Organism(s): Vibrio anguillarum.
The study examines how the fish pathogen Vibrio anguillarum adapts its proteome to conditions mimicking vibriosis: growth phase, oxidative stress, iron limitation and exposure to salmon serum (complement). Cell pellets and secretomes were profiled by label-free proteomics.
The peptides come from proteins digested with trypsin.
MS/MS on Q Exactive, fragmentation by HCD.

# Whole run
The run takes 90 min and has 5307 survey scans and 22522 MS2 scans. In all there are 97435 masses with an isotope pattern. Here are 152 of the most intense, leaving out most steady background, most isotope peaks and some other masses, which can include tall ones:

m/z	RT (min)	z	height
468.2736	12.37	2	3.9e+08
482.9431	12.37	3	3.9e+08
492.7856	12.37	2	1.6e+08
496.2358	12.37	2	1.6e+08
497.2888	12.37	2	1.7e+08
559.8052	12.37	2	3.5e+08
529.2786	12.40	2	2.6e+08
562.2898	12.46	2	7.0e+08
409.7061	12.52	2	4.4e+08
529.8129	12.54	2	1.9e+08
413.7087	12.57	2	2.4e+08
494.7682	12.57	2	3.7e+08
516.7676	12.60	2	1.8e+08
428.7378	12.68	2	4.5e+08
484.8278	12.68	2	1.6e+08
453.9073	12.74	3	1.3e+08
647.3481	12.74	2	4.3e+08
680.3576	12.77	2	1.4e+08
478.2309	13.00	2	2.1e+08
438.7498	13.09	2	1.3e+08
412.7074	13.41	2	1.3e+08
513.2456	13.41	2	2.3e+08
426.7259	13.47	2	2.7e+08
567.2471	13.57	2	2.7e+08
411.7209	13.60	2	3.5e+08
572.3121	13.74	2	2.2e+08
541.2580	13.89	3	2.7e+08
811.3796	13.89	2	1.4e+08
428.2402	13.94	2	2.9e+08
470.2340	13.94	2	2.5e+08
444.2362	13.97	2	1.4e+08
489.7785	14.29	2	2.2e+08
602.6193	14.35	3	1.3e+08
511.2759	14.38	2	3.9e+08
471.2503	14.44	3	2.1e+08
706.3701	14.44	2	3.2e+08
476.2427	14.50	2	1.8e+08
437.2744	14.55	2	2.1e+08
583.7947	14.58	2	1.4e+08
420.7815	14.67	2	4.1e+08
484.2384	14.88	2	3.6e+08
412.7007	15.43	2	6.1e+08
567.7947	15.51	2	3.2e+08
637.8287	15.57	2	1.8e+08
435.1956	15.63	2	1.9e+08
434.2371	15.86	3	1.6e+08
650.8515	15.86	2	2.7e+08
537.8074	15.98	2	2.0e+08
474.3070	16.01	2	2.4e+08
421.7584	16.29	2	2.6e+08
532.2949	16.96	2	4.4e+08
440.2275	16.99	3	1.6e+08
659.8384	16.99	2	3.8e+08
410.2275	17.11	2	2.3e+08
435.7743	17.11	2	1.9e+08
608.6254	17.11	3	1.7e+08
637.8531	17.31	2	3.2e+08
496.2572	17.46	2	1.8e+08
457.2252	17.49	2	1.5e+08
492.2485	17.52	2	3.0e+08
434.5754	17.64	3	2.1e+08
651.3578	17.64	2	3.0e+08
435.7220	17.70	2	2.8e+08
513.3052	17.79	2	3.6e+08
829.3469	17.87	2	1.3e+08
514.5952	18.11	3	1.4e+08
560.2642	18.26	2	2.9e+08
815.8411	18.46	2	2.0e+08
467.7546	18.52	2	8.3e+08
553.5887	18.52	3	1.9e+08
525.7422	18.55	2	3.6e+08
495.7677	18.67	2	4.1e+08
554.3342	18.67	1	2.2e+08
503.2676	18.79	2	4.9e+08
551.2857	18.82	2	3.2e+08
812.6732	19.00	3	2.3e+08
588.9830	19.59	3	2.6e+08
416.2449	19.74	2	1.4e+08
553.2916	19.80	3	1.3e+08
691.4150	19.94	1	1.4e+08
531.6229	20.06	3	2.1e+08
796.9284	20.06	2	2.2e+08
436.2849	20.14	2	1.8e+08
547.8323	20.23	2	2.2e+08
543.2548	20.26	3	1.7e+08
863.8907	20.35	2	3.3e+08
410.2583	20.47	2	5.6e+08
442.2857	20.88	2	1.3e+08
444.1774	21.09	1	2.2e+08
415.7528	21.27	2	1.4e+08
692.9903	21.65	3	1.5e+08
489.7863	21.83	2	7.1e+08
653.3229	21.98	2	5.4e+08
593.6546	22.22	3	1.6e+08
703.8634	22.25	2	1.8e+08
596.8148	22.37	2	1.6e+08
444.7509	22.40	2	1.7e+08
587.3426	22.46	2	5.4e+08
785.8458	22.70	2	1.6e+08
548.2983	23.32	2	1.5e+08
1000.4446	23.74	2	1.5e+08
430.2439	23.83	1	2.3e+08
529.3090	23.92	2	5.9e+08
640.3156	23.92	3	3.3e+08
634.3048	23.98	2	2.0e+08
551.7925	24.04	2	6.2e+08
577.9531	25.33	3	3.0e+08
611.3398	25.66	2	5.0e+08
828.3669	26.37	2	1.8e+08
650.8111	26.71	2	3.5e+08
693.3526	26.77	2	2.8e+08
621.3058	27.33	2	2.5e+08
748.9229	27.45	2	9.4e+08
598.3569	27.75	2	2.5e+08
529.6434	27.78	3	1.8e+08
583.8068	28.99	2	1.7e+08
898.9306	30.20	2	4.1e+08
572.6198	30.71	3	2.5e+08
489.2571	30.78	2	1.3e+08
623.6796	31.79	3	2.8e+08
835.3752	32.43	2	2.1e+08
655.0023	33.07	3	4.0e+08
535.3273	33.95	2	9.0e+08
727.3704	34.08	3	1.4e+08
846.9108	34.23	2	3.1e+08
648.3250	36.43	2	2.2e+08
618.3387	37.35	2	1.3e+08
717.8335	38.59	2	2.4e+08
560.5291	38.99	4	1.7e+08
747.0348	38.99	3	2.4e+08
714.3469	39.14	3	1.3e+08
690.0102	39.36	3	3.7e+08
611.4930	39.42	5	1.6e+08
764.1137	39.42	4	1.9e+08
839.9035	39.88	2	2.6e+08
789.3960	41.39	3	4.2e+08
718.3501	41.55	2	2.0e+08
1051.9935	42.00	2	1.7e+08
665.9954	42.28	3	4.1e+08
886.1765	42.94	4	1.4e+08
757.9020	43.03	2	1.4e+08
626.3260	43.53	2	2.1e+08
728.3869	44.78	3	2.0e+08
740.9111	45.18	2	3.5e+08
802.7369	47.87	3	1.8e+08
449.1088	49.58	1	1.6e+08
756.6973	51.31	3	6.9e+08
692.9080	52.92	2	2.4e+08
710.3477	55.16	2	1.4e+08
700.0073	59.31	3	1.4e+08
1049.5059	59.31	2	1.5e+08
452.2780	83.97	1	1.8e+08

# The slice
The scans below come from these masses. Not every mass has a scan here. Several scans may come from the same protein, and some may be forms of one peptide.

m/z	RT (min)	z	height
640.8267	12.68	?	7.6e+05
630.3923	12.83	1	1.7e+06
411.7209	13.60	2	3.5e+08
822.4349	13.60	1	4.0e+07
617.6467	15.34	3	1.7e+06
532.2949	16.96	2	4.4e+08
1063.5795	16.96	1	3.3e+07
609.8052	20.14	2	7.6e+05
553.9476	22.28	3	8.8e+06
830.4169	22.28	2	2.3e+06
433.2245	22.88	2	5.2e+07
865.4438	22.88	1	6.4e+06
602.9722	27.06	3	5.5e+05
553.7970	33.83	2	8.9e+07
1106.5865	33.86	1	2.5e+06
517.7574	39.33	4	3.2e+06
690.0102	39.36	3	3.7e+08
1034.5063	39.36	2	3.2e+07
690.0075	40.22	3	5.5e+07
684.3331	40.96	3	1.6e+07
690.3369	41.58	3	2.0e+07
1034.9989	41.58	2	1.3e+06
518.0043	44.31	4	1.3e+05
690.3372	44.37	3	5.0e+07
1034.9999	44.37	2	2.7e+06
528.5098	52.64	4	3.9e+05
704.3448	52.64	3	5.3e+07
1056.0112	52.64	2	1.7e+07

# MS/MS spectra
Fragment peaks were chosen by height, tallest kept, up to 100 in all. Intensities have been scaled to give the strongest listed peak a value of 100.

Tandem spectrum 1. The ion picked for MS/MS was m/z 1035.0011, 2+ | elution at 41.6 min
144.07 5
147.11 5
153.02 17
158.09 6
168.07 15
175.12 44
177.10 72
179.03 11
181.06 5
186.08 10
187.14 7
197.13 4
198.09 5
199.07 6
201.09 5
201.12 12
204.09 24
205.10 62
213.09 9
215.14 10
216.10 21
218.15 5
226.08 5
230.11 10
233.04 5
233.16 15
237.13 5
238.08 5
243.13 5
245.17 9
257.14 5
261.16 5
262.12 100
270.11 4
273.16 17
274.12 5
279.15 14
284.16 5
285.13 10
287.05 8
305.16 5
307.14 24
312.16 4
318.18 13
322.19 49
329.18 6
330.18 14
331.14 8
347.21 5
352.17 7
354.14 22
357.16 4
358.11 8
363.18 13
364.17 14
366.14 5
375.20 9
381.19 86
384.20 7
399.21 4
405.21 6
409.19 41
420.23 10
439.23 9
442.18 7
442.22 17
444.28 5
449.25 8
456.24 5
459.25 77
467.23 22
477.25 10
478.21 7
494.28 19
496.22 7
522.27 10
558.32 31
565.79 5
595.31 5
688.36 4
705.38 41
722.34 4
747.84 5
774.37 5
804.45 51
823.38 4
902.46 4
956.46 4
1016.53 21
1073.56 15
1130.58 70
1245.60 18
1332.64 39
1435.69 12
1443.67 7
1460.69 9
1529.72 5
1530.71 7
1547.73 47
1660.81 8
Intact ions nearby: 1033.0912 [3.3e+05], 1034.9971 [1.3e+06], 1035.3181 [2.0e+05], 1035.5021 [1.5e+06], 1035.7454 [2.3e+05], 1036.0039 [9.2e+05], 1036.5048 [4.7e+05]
Explained peaks: 158.09 y1-NH3, 175.12 y1, 177.10 a2, 198.09 internal-SQ-H2O, 201.12 internal-IS, 205.10 b2, 213.09 internal-PD, 216.10 internal-SQ, 233.16 internal-FI-CO, 237.13 internal-VH, 257.14 internal-HF-CO, 261.16 internal-FI, 262.12 b3, 270.11 internal-GPD, 285.13 internal-HF, 305.16 y2-NH3, 312.16 internal-PDV, 318.18 internal-GFI, 322.19 y2, 329.18 internal-ISQ, 352.17 internal-FGF, 381.19 a4, 384.20 internal-FVH, 405.21 internal-GFIS, 409.19 b4, 442.22 y3-NH3, 459.25 y3, 494.28 a5, 522.27 b5, 558.32 y4, 565.79 y10^2+, 688.36 y5-NH3, 705.38 y5, 722.34 y13-NH3^2+, 774.37 y14^2+, 804.45 y6, 902.46 y7-NH3, 1016.53 y8, 1073.56 y9, 1130.58 y10, 1245.60 y11, 1332.64 y12, 1443.67 y13-NH3, 1460.69 y13, 1529.72 y14-H2O, 1530.71 y14-NH3, 1547.73 y14, 1660.81 y15
Likeliest peptide: GFGFISQSN[Deamidated]GGPDVFVHFR
Confidence: 99%
Close rivals: none found
Source protein: Cold-shock protein (DYL72_00450, A0A191W407)

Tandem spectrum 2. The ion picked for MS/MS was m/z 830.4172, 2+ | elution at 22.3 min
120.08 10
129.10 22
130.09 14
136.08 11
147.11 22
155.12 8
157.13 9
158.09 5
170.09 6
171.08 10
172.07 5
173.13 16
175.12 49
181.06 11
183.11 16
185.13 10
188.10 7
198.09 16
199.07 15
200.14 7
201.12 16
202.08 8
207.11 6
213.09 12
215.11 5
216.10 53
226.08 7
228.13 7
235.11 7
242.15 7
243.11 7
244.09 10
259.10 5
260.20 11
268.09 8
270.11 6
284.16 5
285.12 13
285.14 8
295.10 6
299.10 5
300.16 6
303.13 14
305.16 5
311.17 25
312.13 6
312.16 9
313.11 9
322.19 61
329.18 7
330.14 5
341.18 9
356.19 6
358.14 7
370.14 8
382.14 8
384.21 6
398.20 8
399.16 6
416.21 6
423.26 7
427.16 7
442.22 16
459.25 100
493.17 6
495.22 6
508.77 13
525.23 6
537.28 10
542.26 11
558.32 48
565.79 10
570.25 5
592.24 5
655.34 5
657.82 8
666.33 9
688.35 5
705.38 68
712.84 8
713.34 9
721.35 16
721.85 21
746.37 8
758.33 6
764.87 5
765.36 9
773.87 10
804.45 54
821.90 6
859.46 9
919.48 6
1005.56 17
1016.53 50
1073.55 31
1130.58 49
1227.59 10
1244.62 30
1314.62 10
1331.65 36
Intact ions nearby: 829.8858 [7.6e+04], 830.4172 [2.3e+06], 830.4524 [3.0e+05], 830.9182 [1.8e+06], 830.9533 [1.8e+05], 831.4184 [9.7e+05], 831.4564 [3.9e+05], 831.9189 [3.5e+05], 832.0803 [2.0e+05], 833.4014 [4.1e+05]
Relative to scan 1, this peptide measures about 409.17 Da lighter. The peaks in common include that scan's y3, y4, y5, y6, y8, y9, y10 and y10^2+.
Explained peaks: 120.08 F immonium, 158.09 y1-NH3, 172.07 internal-NG, 173.13 a2, 175.12 y1, 183.11 b2-H2O, 188.10 internal-SQ-CO, 198.09 internal-SQ-H2O, 201.12 b2, 202.08 internal-SN, 213.09 internal-PD, 216.10 internal-SQ, 259.10 internal-SNG, 270.11 internal-GPD, 285.12 internal-SQS-H2O, 285.14 internal-HF, 303.13 internal-SQS, 305.16 y2-NH3, 311.17 b3-H2O, 312.13 internal-QSN-H2O, 312.16 b3-NH3, 322.19 y2, 329.18 b3, 330.14 internal-QSN, 384.21 internal-FVH, 398.20 b4-H2O, 416.21 b4, 442.22 y3-NH3, 459.25 y3, 508.77 y8^2+, 537.28 y9^2+, 558.32 y4, 565.79 y10^2+, 570.25 b6-NH3, 657.82 y12-NH3^2+, 666.33 y12^2+, 688.35 y5-NH3, 705.38 y5, 721.35 y13-H2O^2+, 721.85 y13-NH3^2+, 764.87 y14-H2O^2+, 765.36 y14-NH3^2+, 773.87 y14^2+, 804.45 y6, 821.90 parent-NH3^2+, 919.48 y7, 1016.53 y8, 1073.55 y9, 1130.58 y10, 1227.59 y11-NH3, 1244.62 y11, 1314.62 y12-NH3, 1331.65 y12
Likeliest peptide: ISQSNGGPDVFVHFR
Confidence: 99%
Close rivals: none found
Source protein: Cold-shock protein (DYL72_00450, A0A191W407)

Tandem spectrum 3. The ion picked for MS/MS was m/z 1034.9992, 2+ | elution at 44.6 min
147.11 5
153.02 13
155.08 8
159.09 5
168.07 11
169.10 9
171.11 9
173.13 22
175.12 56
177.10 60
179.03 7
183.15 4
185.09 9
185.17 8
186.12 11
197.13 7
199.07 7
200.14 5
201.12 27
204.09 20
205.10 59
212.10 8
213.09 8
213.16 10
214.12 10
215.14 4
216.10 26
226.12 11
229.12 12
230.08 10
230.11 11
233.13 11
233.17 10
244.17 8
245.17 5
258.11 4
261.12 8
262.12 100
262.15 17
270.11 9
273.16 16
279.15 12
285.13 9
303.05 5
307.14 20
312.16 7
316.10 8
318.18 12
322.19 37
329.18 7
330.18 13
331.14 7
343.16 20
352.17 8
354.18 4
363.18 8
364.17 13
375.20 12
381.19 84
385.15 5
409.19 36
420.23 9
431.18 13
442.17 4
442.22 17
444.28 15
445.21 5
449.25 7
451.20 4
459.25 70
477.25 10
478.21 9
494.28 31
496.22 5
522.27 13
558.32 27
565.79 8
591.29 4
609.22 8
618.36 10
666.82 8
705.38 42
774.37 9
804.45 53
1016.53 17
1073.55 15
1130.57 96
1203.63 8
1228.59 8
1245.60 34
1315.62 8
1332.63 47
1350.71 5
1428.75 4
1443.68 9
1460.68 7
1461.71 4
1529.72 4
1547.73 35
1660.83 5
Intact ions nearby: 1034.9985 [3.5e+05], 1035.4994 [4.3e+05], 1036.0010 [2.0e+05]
The same precursor as scan 1, but 3 min later. The peaks in common include that scan's y9, y10, y10^2+, y11, y12, y13, y14 and y14^2+.
Explained peaks: 155.08 internal-GP, 173.13 internal-IS-CO, 175.12 y1, 177.10 a2, 185.09 internal-PD-CO, 201.12 internal-IS, 205.10 b2, 212.10 internal-GGP, 213.09 internal-PD, 216.10 internal-SQ, 230.08 internal-N[Deamidated]GG, 262.12 b3, 270.11 internal-GPD, 285.13 internal-HF, 312.16 internal-PDV, 318.18 internal-GFI, 322.19 y2, 329.18 internal-ISQ, 352.17 internal-FGF, 381.19 a4, 409.19 b4, 442.22 y3-NH3, 459.25 y3, 494.28 a5, 522.27 b5, 558.32 y4, 565.79 y10^2+, 591.29 b6-H2O, 666.82 y12^2+, 705.38 y5, 774.37 y14^2+, 804.45 y6, 1016.53 y8, 1073.55 y9, 1130.57 y10, 1228.59 y11-NH3, 1245.60 y11, 1315.62 y12-NH3, 1332.63 y12, 1443.68 y13-NH3, 1460.68 y13, 1529.72 y14-H2O, 1547.73 y14
Likeliest peptide: GFGFISQSN[Deamidated]GGPDVFVHFR
Confidence: 99%
Close rivals: none found
Source protein: Cold-shock protein (DYL72_00450, A0A191W407)

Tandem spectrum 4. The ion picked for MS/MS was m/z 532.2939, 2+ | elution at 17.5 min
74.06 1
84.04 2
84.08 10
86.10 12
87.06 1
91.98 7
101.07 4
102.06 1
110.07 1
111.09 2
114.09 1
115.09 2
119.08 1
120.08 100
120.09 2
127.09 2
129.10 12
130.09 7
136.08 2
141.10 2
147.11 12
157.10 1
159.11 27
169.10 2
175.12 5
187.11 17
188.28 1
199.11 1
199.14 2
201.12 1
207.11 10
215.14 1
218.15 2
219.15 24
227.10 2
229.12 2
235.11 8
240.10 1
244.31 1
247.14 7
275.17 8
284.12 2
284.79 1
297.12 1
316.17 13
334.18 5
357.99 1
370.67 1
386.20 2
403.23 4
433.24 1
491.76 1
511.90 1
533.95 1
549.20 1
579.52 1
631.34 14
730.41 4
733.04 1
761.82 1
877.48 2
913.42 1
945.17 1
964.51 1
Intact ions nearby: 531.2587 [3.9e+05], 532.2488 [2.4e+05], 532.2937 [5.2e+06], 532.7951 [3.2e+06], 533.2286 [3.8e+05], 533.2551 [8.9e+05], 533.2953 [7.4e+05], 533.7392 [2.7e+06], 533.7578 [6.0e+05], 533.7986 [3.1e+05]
Explained peaks: 84.04 E-H2O immonium, 84.08 K-NH3 immonium, 101.07 Q immonium, 102.06 E immonium, 120.08 F immonium, 129.10 y1-H2O, 130.09 y1-NH3, 147.11 y1, 159.11 a2, 169.10 b2-H2O, 187.11 b2, 199.14 internal-VV, 201.12 y2-NH3, 207.11 internal-SF-CO, 218.15 y2, 219.15 internal-FV-CO, 229.12 internal-VE, 235.11 internal-SF, 247.14 internal-FV, 275.17 y3, 316.17 b3-H2O, 334.18 b3, 386.20 y4-NH3, 403.23 y4, 433.24 b4, 631.34 y6, 730.41 y7, 877.48 y8, 964.51 y9
Likeliest peptide: VSFVVEQGAK
Confidence: 99%
Close rivals: none found
Source protein: Cold-shock protein (DYL72_00450, A0A191W407)

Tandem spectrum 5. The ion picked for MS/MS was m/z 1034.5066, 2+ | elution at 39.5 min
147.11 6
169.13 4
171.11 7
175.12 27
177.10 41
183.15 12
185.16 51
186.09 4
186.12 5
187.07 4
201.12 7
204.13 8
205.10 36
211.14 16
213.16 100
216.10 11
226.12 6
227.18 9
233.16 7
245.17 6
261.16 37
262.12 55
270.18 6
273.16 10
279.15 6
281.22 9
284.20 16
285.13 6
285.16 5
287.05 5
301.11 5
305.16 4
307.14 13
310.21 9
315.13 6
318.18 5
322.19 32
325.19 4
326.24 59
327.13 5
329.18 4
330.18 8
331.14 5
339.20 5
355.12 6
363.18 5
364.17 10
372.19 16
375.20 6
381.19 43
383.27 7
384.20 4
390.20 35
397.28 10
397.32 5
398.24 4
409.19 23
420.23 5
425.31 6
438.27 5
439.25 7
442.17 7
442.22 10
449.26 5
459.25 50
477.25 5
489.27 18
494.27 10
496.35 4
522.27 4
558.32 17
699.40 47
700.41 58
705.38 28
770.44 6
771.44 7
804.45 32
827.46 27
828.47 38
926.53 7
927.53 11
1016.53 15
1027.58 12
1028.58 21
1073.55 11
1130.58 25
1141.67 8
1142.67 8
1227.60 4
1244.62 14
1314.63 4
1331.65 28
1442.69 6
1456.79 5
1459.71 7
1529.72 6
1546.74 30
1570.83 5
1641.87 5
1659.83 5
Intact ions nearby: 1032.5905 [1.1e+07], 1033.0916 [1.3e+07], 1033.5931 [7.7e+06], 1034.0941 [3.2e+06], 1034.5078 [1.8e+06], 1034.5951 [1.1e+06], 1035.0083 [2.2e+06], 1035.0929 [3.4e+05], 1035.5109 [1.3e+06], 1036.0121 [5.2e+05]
Against scan 3, this peptide measures about 0.99 Da lighter. The peaks in common include scan 3's y2, y3, y4, y5, y6, y8, y9 and y10. Shifted by that mass: that scan's y11 to 1244.62, y12 to 1331.65, y13 to 1459.71, y14 to 1546.74.
Explained peaks: 175.12 y1, 177.10 a2, 205.10 b2, 262.12 b3, 305.16 y2-NH3, 318.18 internal-GFI, 322.19 y2, 327.13 internal-GGPD, 329.18 internal-ISQ, 381.19 a4, 384.20 internal-FVH, 409.19 b4, 442.22 y3-NH3, 459.25 y3, 494.27 a5, 522.27 b5, 558.32 y4, 705.38 y5, 804.45 y6, 1016.53 y8, 1073.55 y9, 1130.58 y10, 1227.60 y11-NH3, 1244.62 y11, 1314.63 y12-NH3, 1331.65 y12, 1442.69 y13-NH3, 1459.71 y13, 1529.72 y14-NH3, 1546.74 y14, 1659.83 y15
Likeliest peptide: GFGFISQSNGGPDVFVHFR
Confidence: 99%
Close rivals: none found
Source protein: Cold-shock protein (DYL72_00450, A0A191W407)

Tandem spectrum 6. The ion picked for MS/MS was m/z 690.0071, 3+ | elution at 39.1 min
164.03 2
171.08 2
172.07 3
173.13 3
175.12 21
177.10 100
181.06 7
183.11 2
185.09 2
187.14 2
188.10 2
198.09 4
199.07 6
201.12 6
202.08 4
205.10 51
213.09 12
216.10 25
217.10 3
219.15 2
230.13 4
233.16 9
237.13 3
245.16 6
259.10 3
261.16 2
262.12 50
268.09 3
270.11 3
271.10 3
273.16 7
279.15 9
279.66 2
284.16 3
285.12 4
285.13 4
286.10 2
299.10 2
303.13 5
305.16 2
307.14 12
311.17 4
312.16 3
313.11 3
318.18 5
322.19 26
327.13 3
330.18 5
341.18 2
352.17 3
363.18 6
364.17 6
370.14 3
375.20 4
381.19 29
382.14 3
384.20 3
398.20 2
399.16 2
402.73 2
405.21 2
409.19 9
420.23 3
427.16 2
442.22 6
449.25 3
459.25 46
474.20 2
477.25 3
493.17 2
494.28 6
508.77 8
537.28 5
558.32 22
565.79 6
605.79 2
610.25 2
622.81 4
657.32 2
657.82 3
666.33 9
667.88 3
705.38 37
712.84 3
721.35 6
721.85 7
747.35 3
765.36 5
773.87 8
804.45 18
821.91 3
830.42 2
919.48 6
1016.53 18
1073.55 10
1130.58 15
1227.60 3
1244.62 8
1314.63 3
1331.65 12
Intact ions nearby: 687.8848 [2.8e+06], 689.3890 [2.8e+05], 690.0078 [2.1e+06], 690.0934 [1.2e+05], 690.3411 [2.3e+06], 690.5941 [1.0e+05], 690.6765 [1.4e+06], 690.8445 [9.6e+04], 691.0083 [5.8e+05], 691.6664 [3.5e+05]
The same neutral mass as scan 5, at another charge and at about the same time. Shared peaks include scan 5's y4, y5, y6, y8, y9, y10, y11 and y12.
Explained peaks: 172.07 internal-NG, 173.13 internal-IS-CO, 175.12 y1, 177.10 a2, 183.11 internal-IS-H2O, 185.09 internal-PD-CO, 188.10 internal-SQ-CO, 198.09 internal-SQ-H2O, 201.12 internal-IS, 202.08 internal-SN, 205.10 b2, 213.09 internal-PD, 216.10 internal-SQ, 230.13 y3^2+, 233.16 internal-FI-CO, 237.13 internal-VH, 259.10 internal-SNG, 261.16 internal-FI, 262.12 b3, 270.11 internal-GPD, 279.66 y4^2+, 285.12 internal-SQS-H2O, 285.13 internal-HF, 303.13 internal-SQS, 305.16 y2-NH3, 312.16 internal-PDV, 318.18 internal-GFI, 322.19 y2, 327.13 internal-GGPD, 352.17 internal-FGF, 381.19 a4, 384.20 internal-FVH, 402.73 y6^2+, 405.21 internal-GFIS, 409.19 b4, 442.22 y3-NH3, 459.25 y3, 508.77 y8^2+, 537.28 y9^2+, 558.32 y4, 565.79 y10^2+, 622.81 y11^2+, 657.32 y12-H2O^2+, 657.82 y12-NH3^2+, 666.33 y12^2+, 705.38 y5, 721.35 y13-H2O^2+, 721.85 y13-NH3^2+, 765.36 y14-NH3^2+, 773.87 y14^2+, 804.45 y6, 821.91 y15-NH3^2+, 830.42 y15^2+, 919.48 y7, 1016.53 y8, 1073.55 y9, 1130.58 y10, 1227.60 y11-NH3, 1244.62 y11, 1314.63 y12-NH3, 1331.65 y12
Likeliest peptide: GFGFISQSNGGPDVFVHFR
Confidence: 99%
Close rivals: none found
Source protein: Cold-shock protein (DYL72_00450, A0A191W407)

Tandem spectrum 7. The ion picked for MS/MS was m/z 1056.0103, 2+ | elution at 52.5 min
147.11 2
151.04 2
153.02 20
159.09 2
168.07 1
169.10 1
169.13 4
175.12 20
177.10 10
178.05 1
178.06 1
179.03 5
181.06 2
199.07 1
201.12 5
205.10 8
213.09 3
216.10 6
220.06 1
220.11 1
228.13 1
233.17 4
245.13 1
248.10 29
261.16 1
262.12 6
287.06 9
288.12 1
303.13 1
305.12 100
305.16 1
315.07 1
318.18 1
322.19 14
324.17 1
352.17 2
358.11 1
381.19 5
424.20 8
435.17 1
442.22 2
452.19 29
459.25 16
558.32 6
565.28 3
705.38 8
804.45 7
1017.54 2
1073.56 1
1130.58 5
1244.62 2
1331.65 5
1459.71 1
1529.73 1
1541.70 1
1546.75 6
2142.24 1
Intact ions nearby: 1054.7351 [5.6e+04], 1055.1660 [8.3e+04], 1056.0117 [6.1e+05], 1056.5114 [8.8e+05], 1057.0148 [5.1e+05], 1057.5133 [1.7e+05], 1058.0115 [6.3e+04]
Against scan 6, this peptide measures about 43.01 Da heavier. Shared peaks include that scan's y3, y4, y5, y6, y9, y10, y11 and y12. Moved by the same mass: that scan's b2 to 248.10, b3 to 305.12, b4 to 452.19.
Explained peaks: 175.12 y1, 177.10 internal-FG-CO, 201.12 internal-IS, 205.10 internal-FG, 213.09 internal-PD, 216.10 internal-SQ, 220.11 a2, 233.17 internal-FI-CO, 248.10 b2, 261.16 internal-FI, 303.13 internal-SQS, 305.12 b3, 305.16 y2-NH3, 318.18 internal-GFI, 322.19 y2, 352.17 internal-FGF, 424.20 a4, 442.22 y3-NH3, 452.19 b4, 459.25 y3, 558.32 y4, 565.28 b5, 705.38 y5, 804.45 y6, 1073.56 y9, 1130.58 y10, 1244.62 y11, 1331.65 y12, 1459.71 y13, 1529.73 y14-NH3, 1546.75 y14
Likeliest peptide: [Carbamyl]-GFGFISQSNGGPDVFVHFR
Confidence: 85%
Close rivals: none found
Source protein: Cold-shock protein (DYL72_00450, A0A191W407)

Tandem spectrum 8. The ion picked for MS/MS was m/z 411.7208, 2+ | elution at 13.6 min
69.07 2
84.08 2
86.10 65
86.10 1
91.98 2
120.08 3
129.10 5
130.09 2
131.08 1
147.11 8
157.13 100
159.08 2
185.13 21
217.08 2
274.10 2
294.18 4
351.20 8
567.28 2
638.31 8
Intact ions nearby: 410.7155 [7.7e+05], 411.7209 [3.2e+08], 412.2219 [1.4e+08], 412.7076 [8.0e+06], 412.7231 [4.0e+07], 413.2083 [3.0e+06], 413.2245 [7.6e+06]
Explained peaks: 84.08 K-NH3 immonium, 86.10 L/I immonium, 120.08 F immonium, 129.10 y1-H2O, 130.09 y1-NH3, 131.08 internal-AS-CO, 147.11 y1, 157.13 a2, 159.08 internal-AS, 185.13 b2, 217.08 internal-SE, 274.10 internal-SEG, 294.18 y2, 351.20 y3, 567.28 y5, 638.31 y6
Likeliest peptide: AIASEGFK
Confidence: 99%
Close rivals: none found
Source protein: Cold-shock protein (DYL72_00450, A0A191W407)

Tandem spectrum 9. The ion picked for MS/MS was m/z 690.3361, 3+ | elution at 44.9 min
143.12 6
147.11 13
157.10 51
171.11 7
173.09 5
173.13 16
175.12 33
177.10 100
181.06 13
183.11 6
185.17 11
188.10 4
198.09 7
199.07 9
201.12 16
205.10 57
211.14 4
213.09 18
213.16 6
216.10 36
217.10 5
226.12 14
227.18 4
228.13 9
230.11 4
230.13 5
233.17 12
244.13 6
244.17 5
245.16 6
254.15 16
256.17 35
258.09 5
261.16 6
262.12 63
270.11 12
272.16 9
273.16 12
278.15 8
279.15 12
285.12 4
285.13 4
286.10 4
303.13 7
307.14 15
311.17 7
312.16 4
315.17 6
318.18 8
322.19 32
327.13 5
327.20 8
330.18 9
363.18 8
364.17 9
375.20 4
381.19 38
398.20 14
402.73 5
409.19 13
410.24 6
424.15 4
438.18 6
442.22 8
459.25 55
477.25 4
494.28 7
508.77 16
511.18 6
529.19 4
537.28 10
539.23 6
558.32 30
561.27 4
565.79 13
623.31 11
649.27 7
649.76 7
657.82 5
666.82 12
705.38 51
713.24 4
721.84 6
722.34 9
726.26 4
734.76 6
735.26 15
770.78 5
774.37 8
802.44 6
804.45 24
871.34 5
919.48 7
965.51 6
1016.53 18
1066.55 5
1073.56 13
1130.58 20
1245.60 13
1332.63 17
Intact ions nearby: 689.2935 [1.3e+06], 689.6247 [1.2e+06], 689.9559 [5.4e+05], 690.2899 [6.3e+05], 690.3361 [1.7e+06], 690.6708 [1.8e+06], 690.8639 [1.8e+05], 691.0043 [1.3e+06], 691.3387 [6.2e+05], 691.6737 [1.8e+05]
Same neutral mass as scan 1, in a different charge state, but 3 min later. The peaks in common include scan 1's y6, y8, y9, y10, y10^2+, y11, y12 and y14^2+.
Explained peaks: 173.13 internal-IS-CO, 175.12 y1, 177.10 a2, 183.11 internal-IS-H2O, 188.10 internal-SQ-CO, 198.09 internal-SQ-H2O, 201.12 internal-IS, 205.10 b2, 213.09 internal-PD, 216.10 internal-SQ, 230.13 y3^2+, 233.17 internal-FI-CO, 261.16 internal-FI, 262.12 b3, 270.11 internal-GPD, 285.12 internal-SQS-H2O, 285.13 internal-HF, 303.13 internal-SQS, 312.16 internal-PDV, 318.18 internal-GFI, 322.19 y2, 327.13 internal-N[Deamidated]GGP, 381.19 a4, 402.73 y6^2+, 409.19 b4, 442.22 y3-NH3, 459.25 y3, 508.77 y8^2+, 537.28 y9^2+, 558.32 y4, 565.79 y10^2+, 623.31 y11^2+, 657.82 y12-H2O^2+, 666.82 y12^2+, 705.38 y5, 721.84 y13-H2O^2+, 722.34 y13-NH3^2+, 774.37 y14^2+, 804.45 y6, 919.48 y7, 1016.53 y8, 1073.56 y9, 1130.58 y10, 1245.60 y11, 1332.63 y12
Likeliest peptide: GFGFISQSN[Deamidated]GGPDVFVHFR
Confidence: 99%
Close rivals: none found
Source protein: Cold-shock protein (DYL72_00450, A0A191W407)

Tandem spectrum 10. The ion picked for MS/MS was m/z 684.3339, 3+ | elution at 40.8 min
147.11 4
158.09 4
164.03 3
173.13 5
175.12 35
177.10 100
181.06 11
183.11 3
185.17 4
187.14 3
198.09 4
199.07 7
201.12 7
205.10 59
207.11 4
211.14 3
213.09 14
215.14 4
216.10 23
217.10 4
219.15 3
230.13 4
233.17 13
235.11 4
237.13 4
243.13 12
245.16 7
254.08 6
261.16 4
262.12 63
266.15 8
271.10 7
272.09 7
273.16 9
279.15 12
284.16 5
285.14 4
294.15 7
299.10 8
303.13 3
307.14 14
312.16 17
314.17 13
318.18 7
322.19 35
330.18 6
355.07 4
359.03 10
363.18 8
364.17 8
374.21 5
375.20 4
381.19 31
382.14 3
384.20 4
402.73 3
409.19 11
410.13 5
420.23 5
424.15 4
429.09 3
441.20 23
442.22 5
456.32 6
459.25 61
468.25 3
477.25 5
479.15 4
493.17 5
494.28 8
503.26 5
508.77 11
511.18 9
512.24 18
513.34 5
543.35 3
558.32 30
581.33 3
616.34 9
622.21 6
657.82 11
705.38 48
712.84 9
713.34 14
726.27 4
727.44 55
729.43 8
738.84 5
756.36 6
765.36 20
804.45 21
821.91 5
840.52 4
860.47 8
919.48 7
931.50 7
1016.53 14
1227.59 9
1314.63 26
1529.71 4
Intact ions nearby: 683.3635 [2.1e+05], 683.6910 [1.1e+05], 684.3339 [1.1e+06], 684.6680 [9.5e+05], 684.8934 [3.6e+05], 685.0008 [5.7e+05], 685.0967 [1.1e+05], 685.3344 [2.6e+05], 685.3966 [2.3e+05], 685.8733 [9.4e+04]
Against scan 5, the neutral mass is about 17.02 Da lighter. Recurring here: that scan's b4, y1, y2, y3, y4, y5, y6 and y8. Shifted by that mass: scan 5's y11 to 1227.59, y12 to 1314.63, y14 to 1529.71.
Explained peaks: 158.09 y1-NH3, 173.13 internal-IS-CO, 175.12 y1, 177.10 a2, 183.11 internal-IS-H2O, 198.09 internal-SQ-H2O, 201.12 internal-IS, 205.10 b2, 213.09 internal-PD, 216.10 internal-SQ, 230.13 y3^2+, 233.17 internal-FI-CO, 237.13 internal-VH, 261.16 internal-FI, 262.12 b3, 285.14 internal-HF, 299.10 internal-SN[Ammonia-loss]GG, 303.13 internal-SQS, 312.16 internal-PDV, 318.18 internal-GFI, 322.19 y2, 381.19 a4, 384.20 internal-FVH, 402.73 y6^2+, 409.19 b4, 442.22 y3-NH3, 459.25 y3, 508.77 y8^2+, 558.32 y4, 657.82 y12^2+, 705.38 y5, 712.84 y13-H2O^2+, 713.34 y13-NH3^2+, 756.36 y14-H2O^2+, 765.36 y14^2+, 804.45 y6, 821.91 y15^2+, 919.48 y7, 1016.53 y8, 1227.59 y11, 1314.63 y12, 1529.71 y14
Likeliest peptide: GFGFISQSN[Ammonia-loss]GGPDVFVHFR
Confidence: 70%
Close rivals: none found
Source protein: Cold-shock protein (DYL72_00450, A0A191W407), if the peptide is right

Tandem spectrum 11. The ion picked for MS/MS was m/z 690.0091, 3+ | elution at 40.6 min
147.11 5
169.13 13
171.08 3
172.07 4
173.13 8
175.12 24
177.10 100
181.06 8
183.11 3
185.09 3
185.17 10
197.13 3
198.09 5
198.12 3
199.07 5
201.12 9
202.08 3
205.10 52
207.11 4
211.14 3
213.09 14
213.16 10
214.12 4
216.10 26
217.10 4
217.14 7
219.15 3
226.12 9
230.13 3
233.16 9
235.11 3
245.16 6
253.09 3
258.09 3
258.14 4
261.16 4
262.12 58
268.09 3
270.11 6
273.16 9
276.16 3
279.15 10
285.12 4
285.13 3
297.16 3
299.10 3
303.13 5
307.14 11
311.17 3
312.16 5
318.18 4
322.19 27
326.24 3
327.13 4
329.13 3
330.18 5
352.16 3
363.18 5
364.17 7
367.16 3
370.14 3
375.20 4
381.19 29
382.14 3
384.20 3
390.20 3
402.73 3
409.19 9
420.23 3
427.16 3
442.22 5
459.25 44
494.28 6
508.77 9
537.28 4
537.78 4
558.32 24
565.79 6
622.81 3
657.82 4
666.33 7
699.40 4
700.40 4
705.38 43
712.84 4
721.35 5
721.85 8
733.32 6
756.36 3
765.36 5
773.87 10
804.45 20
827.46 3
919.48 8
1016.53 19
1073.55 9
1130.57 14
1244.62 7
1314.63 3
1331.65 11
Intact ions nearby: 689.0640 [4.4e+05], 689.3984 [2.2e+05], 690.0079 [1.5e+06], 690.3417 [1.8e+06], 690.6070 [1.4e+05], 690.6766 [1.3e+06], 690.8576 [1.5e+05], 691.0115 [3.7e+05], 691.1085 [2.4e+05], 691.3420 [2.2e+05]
The same precursor as scan 6. Shared peaks include that scan's y9^2+, y10, y10^2+, y11, y11^2+, y12, y12^2+ and y14^2+.
Explained peaks: 172.07 internal-NG, 173.13 internal-IS-CO, 175.12 y1, 177.10 a2, 183.11 internal-IS-H2O, 185.09 internal-PD-CO, 198.09 internal-SQ-H2O, 201.12 internal-IS, 202.08 internal-SN, 205.10 b2, 213.09 internal-PD, 216.10 internal-SQ, 230.13 y3^2+, 233.16 internal-FI-CO, 261.16 internal-FI, 262.12 b3, 270.11 internal-GPD, 285.12 internal-SQS-H2O, 285.13 internal-HF, 303.13 internal-SQS, 312.16 internal-PDV, 318.18 internal-GFI, 322.19 y2, 327.13 internal-GGPD, 352.16 internal-FGF, 381.19 a4, 384.20 internal-FVH, 402.73 y6^2+, 409.19 b4, 442.22 y3-NH3, 459.25 y3, 508.77 y8^2+, 537.28 y9^2+, 537.78 y9^2+ M+1, 558.32 y4, 565.79 y10^2+, 622.81 y11^2+, 657.82 y12-NH3^2+, 666.33 y12^2+, 705.38 y5, 721.35 y13-H2O^2+, 721.85 y13-NH3^2+, 765.36 y14-NH3^2+, 773.87 y14^2+, 804.45 y6, 919.48 y7, 1016.53 y8, 1073.55 y9, 1130.57 y10, 1244.62 y11, 1314.63 y12-NH3, 1331.65 y12
Likeliest peptide: GFGFISQSNGGPDVFVHFR
Confidence: 99%
Close rivals: none found
Source protein: Cold-shock protein (DYL72_00450, A0A191W407)

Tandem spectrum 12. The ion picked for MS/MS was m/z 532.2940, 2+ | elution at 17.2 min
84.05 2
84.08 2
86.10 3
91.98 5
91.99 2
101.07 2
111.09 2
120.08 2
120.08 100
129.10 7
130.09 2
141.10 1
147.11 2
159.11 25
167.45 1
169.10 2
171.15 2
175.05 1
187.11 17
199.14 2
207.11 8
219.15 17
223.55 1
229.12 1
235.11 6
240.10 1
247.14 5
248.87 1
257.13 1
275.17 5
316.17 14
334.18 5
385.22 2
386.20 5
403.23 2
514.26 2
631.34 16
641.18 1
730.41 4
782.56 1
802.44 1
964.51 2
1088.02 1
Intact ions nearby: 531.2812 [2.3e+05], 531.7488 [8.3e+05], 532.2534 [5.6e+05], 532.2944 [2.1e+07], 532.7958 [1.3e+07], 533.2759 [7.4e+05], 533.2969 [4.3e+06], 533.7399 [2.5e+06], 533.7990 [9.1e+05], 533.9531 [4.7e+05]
The same precursor as scan 4 and at about the same time. The peaks in common include scan 4's b2, b3, y1, y3, y4, y6, y7 and y9.
Explained peaks: 84.05 E-H2O immonium, 84.08 K-NH3 immonium, 101.07 Q immonium, 120.08 F immonium, 129.10 y1-H2O, 130.09 y1-NH3, 147.11 y1, 159.11 a2, 169.10 b2-H2O, 171.15 internal-VV-CO, 187.11 b2, 199.14 internal-VV, 207.11 internal-SF-CO, 219.15 internal-FV-CO, 229.12 internal-VE, 235.11 internal-SF, 247.14 internal-FV, 257.13 internal-QGA, 275.17 y3, 316.17 b3-H2O, 334.18 b3, 385.22 y4-H2O, 386.20 y4-NH3, 403.23 y4, 514.26 y5-H2O, 631.34 y6, 730.41 y7, 964.51 y9
Likeliest peptide: VSFVVEQGAK
Confidence: 99%
Close rivals: none found
Source protein: Cold-shock protein (DYL72_00450, A0A191W407)

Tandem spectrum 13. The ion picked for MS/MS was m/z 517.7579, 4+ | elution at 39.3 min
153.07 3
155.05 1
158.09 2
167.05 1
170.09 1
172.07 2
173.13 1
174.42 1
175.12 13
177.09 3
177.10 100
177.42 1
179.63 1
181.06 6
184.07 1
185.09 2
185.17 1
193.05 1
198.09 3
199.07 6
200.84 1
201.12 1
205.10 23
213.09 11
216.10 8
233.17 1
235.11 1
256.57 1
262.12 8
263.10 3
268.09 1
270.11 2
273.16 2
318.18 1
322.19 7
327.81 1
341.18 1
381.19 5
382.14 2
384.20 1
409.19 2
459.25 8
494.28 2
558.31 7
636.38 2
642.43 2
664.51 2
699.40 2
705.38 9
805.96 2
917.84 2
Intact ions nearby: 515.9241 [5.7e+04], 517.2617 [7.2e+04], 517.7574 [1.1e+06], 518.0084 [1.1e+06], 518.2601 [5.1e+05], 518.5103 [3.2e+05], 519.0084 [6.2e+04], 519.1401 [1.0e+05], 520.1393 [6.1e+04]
The same neutral mass as scan 11, at another charge. Recurring here: that scan's b2, b3, b4, y1, y2, y3, y4 and y5.
Explained peaks: 158.09 y1-NH3, 172.07 internal-NG, 173.13 internal-IS-CO, 175.12 y1, 177.10 a2, 185.09 internal-PD-CO, 198.09 internal-SQ-H2O, 201.12 internal-IS, 205.10 b2, 213.09 internal-PD, 216.10 internal-SQ, 262.12 b3, 270.11 internal-GPD, 318.18 internal-GFI, 322.19 y2, 381.19 a4, 384.20 internal-FVH, 409.19 b4, 459.25 y3, 558.31 y4, 705.38 y5
Likeliest peptide: GFGFISQSNGGPDVFVHFR
Confidence: 90%
Close rivals: none found
Source protein: Cold-shock protein (DYL72_00450, A0A191W407)

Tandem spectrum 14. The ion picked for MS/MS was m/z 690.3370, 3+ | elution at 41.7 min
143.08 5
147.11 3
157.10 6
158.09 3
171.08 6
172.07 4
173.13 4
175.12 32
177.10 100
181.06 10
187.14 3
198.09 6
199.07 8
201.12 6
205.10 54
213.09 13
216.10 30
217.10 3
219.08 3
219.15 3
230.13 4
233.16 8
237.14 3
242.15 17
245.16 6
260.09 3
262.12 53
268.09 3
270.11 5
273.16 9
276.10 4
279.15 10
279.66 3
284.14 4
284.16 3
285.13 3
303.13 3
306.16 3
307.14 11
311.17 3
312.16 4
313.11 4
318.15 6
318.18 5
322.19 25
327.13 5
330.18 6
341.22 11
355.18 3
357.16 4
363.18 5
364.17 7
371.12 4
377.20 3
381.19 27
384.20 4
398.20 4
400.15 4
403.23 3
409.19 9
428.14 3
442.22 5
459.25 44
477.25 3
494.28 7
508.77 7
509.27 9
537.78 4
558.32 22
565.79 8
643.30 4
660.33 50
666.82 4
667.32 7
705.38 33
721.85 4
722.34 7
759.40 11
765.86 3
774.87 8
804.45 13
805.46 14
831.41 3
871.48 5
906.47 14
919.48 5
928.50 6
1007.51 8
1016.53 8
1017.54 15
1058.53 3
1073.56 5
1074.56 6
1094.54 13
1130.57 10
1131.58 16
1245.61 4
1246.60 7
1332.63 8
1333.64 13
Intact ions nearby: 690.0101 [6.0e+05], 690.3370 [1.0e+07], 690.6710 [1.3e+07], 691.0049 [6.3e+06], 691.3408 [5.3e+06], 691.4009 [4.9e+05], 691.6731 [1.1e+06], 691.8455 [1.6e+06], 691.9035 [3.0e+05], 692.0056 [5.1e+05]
The same neutral mass as scan 1, at another charge and at about the same time. Shared peaks include that scan's y5, y6, y8, y9, y10, y10^2+, y11 and y12.
Explained peaks: 158.09 y1-NH3, 173.13 internal-IS-CO, 175.12 y1, 177.10 a2, 198.09 internal-SQ-H2O, 201.12 internal-IS, 205.10 b2, 213.09 internal-PD, 216.10 internal-SQ, 230.13 y3^2+, 237.14 internal-VH, 260.09 internal-SN[Deamidated]G, 262.12 b3, 270.11 internal-GPD, 279.66 y4^2+, 285.13 internal-HF, 303.13 internal-SQS, 312.16 internal-PDV, 318.18 internal-GFI, 322.19 y2, 327.13 internal-N[Deamidated]GGP, 381.19 a4, 384.20 internal-FVH, 409.19 b4, 442.22 y3-NH3, 459.25 y3, 508.77 y8^2+, 558.32 y4, 565.79 y10^2+, 666.82 y12^2+, 705.38 y5, 721.85 y13-H2O^2+, 804.45 y6, 805.46 y6 M+1, 919.48 y7, 1016.53 y8, 1073.56 y9, 1074.56 y9 M+1, 1130.57 y10, 1245.61 y11, 1332.63 y12
Likeliest peptide: GFGFISQSN[Deamidated]GGPDVFVHFR
Confidence: 99%
Close rivals: none found
Source protein: Cold-shock protein (DYL72_00450, A0A191W407)

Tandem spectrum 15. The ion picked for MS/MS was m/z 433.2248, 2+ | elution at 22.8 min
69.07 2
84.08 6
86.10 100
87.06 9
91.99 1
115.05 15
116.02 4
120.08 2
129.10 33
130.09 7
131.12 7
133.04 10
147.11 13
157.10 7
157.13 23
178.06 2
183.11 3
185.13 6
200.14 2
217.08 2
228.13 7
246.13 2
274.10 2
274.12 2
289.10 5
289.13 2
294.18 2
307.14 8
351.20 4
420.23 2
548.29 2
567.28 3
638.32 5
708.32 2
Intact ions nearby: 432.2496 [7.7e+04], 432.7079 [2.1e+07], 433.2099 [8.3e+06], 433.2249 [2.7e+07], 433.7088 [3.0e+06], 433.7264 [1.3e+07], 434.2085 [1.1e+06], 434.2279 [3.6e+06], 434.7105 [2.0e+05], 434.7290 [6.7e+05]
Against scan 8, the neutral mass is about 43.01 Da heavier. Shared peaks include that scan's y1, y2, y3, y5 and y6. Moved by the same mass: that scan's b2 to 228.13.
Explained peaks: 84.08 K-NH3 immonium, 86.10 L/I immonium, 87.06 a1, 115.05 b1, 120.08 F immonium, 129.10 y1-H2O, 130.09 y1-NH3, 147.11 y1, 157.13 internal-IA-CO, 185.13 internal-IA, 200.14 a2, 217.08 internal-SE, 228.13 b2, 274.10 internal-SEG, 294.18 y2, 351.20 y3, 567.28 y5, 638.32 y6
Likeliest peptide: [Carbamyl]-AIASEGFK
Confidence: 90%
Close rivals: none found
Source protein: Cold-shock protein (DYL72_00450, A0A191W407)

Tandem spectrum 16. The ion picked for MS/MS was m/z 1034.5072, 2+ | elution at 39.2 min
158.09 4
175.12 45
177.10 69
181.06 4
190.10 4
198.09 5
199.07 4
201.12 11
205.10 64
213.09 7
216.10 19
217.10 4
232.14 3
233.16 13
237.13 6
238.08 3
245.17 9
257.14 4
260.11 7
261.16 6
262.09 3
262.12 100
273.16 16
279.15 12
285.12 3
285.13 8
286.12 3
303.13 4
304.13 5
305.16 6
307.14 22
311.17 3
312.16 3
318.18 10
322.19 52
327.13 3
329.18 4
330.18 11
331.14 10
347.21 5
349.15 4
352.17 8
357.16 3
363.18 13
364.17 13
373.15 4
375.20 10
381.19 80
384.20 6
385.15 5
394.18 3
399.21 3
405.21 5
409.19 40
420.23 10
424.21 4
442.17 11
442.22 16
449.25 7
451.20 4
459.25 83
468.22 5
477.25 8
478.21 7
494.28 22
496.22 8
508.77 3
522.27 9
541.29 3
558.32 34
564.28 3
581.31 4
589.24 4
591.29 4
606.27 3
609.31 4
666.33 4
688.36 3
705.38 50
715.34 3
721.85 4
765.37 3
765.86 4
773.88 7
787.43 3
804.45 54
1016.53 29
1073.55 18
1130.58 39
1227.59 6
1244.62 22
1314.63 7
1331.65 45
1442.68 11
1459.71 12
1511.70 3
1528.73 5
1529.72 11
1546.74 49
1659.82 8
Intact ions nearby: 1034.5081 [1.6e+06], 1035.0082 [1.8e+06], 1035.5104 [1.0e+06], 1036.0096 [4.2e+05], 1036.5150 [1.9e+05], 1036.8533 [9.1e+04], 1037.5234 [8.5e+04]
Same neutral mass as scan 6, at another charge and at about the same time. Recurring here: that scan's y6, y8, y9, y10, y11, y12, y12^2+ and y14^2+.
Explained peaks: 158.09 y1-NH3, 175.12 y1, 177.10 a2, 198.09 internal-SQ-H2O, 201.12 internal-IS, 205.10 b2, 213.09 internal-PD, 216.10 internal-SQ, 233.16 internal-FI-CO, 237.13 internal-VH, 257.14 internal-HF-CO, 261.16 internal-FI, 262.12 b3, 285.12 internal-SQS-H2O, 285.13 internal-HF, 303.13 internal-SQS, 305.16 y2-NH3, 311.17 internal-ISQ-H2O, 312.16 internal-PDV, 318.18 internal-GFI, 322.19 y2, 327.13 internal-GGPD, 329.18 internal-ISQ, 352.17 internal-FGF, 381.19 a4, 384.20 internal-FVH, 405.21 internal-GFIS, 409.19 b4, 442.22 y3-NH3, 459.25 y3, 494.28 a5, 522.27 b5, 541.29 y4-NH3, 558.32 y4, 581.31 a6, 591.29 b6-H2O, 609.31 b6, 666.33 y12^2+, 688.36 y5-NH3, 705.38 y5, 721.85 y13-NH3^2+, 765.37 y14-NH3^2+, 765.86 y14-NH3^2+ M+1, 773.88 y14^2+, 787.43 y6-NH3, 804.45 y6, 1016.53 y8, 1073.55 y9, 1130.58 y10, 1227.59 y11-NH3, 1244.62 y11, 1314.63 y12-NH3, 1331.65 y12, 1442.68 y13-NH3, 1459.71 y13, 1528.73 y14-H2O, 1529.72 y14-NH3, 1546.74 y14, 1659.82 y15
Likeliest peptide: GFGFISQSNGGPDVFVHFR
Confidence: 99%
Close rivals: none found
Source protein: Cold-shock protein (DYL72_00450, A0A191W407)

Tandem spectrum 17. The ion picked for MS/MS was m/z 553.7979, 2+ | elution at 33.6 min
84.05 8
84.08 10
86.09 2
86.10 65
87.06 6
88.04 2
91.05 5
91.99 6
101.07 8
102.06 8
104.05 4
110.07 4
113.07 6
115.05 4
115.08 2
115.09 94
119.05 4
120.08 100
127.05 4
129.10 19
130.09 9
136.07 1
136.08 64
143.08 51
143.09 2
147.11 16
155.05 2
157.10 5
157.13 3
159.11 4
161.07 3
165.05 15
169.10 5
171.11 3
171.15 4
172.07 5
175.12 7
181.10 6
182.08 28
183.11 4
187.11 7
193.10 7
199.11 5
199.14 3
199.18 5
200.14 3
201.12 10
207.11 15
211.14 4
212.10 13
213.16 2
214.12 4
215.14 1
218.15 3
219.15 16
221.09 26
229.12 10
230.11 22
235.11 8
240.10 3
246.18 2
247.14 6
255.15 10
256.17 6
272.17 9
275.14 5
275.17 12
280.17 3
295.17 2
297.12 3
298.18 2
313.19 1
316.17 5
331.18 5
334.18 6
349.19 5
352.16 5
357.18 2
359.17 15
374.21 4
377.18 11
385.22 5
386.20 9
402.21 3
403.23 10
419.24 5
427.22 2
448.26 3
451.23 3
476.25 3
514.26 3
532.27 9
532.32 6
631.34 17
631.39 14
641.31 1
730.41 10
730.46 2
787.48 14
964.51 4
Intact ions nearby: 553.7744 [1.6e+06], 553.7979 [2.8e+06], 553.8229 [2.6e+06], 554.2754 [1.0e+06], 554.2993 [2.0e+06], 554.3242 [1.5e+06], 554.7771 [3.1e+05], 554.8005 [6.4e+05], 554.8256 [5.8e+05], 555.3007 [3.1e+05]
Compared with scan 12, this peptide measures about 43.01 Da heavier. Recurring here: scan 12's y1, y3, y4, y6, y7 and y9. Moved by the same mass: scan 12's b2 to 230.11, b3 to 377.18.
Explained peaks: 84.05 E-H2O immonium, 84.08 K-NH3 immonium, 101.07 Q immonium, 102.06 E immonium, 115.09 a1, 120.08 F immonium, 129.10 y1-H2O, 130.09 y1-NH3, 143.08 b1, 147.11 y1, 171.15 internal-VV-CO, 199.14 internal-VV, 200.14 y2-H2O, 201.12 y2-NH3, 207.11 internal-SF-CO, 212.10 b2-H2O, 218.15 y2, 219.15 internal-FV-CO, 229.12 internal-VE, 230.11 b2, 235.11 internal-SF, 247.14 internal-FV, 275.17 y3, 316.17 internal-SFV-H2O, 334.18 internal-SFV, 349.19 a3, 357.18 internal-VEQ, 359.17 b3-H2O, 377.18 b3, 385.22 y4-H2O, 386.20 y4-NH3, 403.23 y4, 448.26 a4, 476.25 b4, 514.26 y5-H2O, 532.27 y5, 631.34 y6, 730.41 y7, 964.51 y9
Likeliest peptide: [Carbamyl]-VSFVVEQGAK
Confidence: 90%
Close rivals: none found
Source protein: Cold-shock protein (DYL72_00450, A0A191W407)

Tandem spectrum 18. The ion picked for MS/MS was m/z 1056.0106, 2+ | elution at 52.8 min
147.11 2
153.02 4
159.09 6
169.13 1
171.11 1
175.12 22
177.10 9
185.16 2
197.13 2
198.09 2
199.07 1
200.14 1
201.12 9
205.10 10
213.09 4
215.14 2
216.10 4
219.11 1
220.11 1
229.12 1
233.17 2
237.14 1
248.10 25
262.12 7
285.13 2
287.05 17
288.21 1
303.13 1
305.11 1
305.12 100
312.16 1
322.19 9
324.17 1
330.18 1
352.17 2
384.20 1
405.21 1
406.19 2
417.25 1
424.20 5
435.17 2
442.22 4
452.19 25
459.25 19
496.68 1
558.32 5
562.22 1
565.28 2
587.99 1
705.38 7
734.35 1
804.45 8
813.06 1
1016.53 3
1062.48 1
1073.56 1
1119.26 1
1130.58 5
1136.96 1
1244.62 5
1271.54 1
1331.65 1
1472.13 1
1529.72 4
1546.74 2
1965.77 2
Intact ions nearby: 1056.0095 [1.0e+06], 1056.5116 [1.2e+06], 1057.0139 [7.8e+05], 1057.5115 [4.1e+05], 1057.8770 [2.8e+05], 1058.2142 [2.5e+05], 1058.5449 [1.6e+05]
The same precursor as scan 7 and at about the same time. Recurring here: scan 7's y4, y5, y6, y9, y10, y11, y12 and y14.
Explained peaks: 175.12 y1, 177.10 internal-FG-CO, 198.09 internal-SQ-H2O, 201.12 internal-IS, 205.10 internal-FG, 213.09 internal-PD, 216.10 internal-SQ, 220.11 a2, 237.14 internal-VH, 248.10 b2, 285.13 internal-HF, 303.13 internal-SQS, 305.12 b3, 312.16 internal-PDV, 322.19 y2, 352.17 internal-FGF, 384.20 internal-FVH, 405.21 internal-GFIS, 424.20 a4, 442.22 y3-NH3, 452.19 b4, 459.25 y3, 558.32 y4, 565.28 b5, 705.38 y5, 804.45 y6, 1016.53 y8, 1073.56 y9, 1130.58 y10, 1244.62 y11, 1331.65 y12, 1529.72 y14-NH3, 1546.74 y14
Likeliest peptide: [Carbamyl]-GFGFISQSNGGPDVFVHFR
Confidence: 85%
Close rivals: none found
Source protein: Cold-shock protein (DYL72_00450, A0A191W407)

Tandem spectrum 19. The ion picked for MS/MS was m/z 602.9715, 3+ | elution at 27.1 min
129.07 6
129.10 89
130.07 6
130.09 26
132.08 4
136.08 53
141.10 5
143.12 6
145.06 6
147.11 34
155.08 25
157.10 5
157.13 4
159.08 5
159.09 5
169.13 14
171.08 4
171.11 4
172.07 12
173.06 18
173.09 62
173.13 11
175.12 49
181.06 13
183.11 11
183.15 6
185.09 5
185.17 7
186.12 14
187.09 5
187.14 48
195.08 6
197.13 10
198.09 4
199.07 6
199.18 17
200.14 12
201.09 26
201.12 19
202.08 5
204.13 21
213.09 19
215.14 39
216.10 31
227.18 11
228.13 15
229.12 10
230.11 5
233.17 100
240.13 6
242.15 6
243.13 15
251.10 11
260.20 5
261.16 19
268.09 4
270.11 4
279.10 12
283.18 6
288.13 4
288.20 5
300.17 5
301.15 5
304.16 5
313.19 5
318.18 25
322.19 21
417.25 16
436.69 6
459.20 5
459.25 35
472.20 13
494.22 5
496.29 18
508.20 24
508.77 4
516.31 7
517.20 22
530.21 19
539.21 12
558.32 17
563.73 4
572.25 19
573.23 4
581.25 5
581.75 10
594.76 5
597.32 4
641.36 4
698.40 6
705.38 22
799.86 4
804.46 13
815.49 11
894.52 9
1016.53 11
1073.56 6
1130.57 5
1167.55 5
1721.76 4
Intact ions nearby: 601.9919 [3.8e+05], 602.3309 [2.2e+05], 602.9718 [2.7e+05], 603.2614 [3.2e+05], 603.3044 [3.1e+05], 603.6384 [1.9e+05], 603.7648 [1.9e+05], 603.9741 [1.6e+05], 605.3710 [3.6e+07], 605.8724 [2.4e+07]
Against scan 2, this peptide measures about 147.07 Da heavier. The peaks in common include scan 2's y3, y4, y5, y6, y8, y8^2+, y9 and y10.
Explained peaks: 175.12 y1, 233.17 a2, 261.16 b2, 270.11 internal-GPD, 322.19 y2, 459.25 y3, 508.77 y8^2+, 558.32 y4, 705.38 y5, 804.46 y6, 1016.53 y8, 1073.56 y9, 1130.57 y10
Likeliest peptide: FISQSNGGPDVFVHFR
Confidence: 99%
Close rivals: none found
Source protein: Cold-shock protein (DYL72_00450, A0A191W407)

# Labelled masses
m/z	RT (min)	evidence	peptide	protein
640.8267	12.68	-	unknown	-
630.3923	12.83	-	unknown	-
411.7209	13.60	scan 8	AIASEGFK	Cold-shock protein (A0A191W407)
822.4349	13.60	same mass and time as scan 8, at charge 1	AIASEGFK	Cold-shock protein (A0A191W407)
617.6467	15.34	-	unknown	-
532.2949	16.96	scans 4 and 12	VSFVVEQGAK	Cold-shock protein (A0A191W407)
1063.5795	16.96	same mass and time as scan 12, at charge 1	VSFVVEQGAK	Cold-shock protein (A0A191W407)
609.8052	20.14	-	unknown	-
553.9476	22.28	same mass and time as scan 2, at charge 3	ISQSNGGPDVFVHFR	Cold-shock protein (A0A191W407)
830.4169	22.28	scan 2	ISQSNGGPDVFVHFR	Cold-shock protein (A0A191W407)
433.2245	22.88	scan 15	[Carbamyl]-AIASEGFK	Cold-shock protein (A0A191W407)
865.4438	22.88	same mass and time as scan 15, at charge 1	[Carbamyl]-AIASEGFK	Cold-shock protein (A0A191W407)
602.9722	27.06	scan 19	FISQSNGGPDVFVHFR	Cold-shock protein (A0A191W407)
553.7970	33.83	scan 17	[Carbamyl]-VSFVVEQGAK	Cold-shock protein (A0A191W407)
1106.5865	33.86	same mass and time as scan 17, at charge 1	[Carbamyl]-VSFVVEQGAK	Cold-shock protein (A0A191W407)
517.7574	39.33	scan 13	GFGFISQSNGGPDVFVHFR	Cold-shock protein (A0A191W407)
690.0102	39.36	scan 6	GFGFISQSNGGPDVFVHFR	Cold-shock protein (A0A191W407)
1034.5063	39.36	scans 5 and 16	GFGFISQSNGGPDVFVHFR	Cold-shock protein (A0A191W407)
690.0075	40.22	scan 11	GFGFISQSNGGPDVFVHFR	Cold-shock protein (A0A191W407)
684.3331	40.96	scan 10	GFGFISQSN[Ammonia-loss]GGPDVFVHFR (uncertain)	Cold-shock protein (A0A191W407), if the peptide is right
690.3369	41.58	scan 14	GFGFISQSN[Deamidated]GGPDVFVHFR	Cold-shock protein (A0A191W407)
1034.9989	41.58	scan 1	GFGFISQSN[Deamidated]GGPDVFVHFR	Cold-shock protein (A0A191W407)
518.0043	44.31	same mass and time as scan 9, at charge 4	GFGFISQSN[Deamidated]GGPDVFVHFR	Cold-shock protein (A0A191W407)
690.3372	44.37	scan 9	GFGFISQSN[Deamidated]GGPDVFVHFR	Cold-shock protein (A0A191W407)
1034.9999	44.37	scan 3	GFGFISQSN[Deamidated]GGPDVFVHFR	Cold-shock protein (A0A191W407)
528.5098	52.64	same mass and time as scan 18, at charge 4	[Carbamyl]-GFGFISQSNGGPDVFVHFR	Cold-shock protein (A0A191W407)
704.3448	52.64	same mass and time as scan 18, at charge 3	[Carbamyl]-GFGFISQSNGGPDVFVHFR	Cold-shock protein (A0A191W407)
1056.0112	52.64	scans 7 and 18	[Carbamyl]-GFGFISQSNGGPDVFVHFR	Cold-shock protein (A0A191W407)

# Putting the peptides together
- Scans 1, 2, 3, 4, 5, 6, 7, 8, 9, 11, 12, 13, 14, 15, 16, 17, 18 and 19: 5 peptides of Cold-shock protein (DYL72_00450, A0A191W407). These scans cover residues 17-43 and 51-60 of its 70 residues. Scan 10 may belong here too.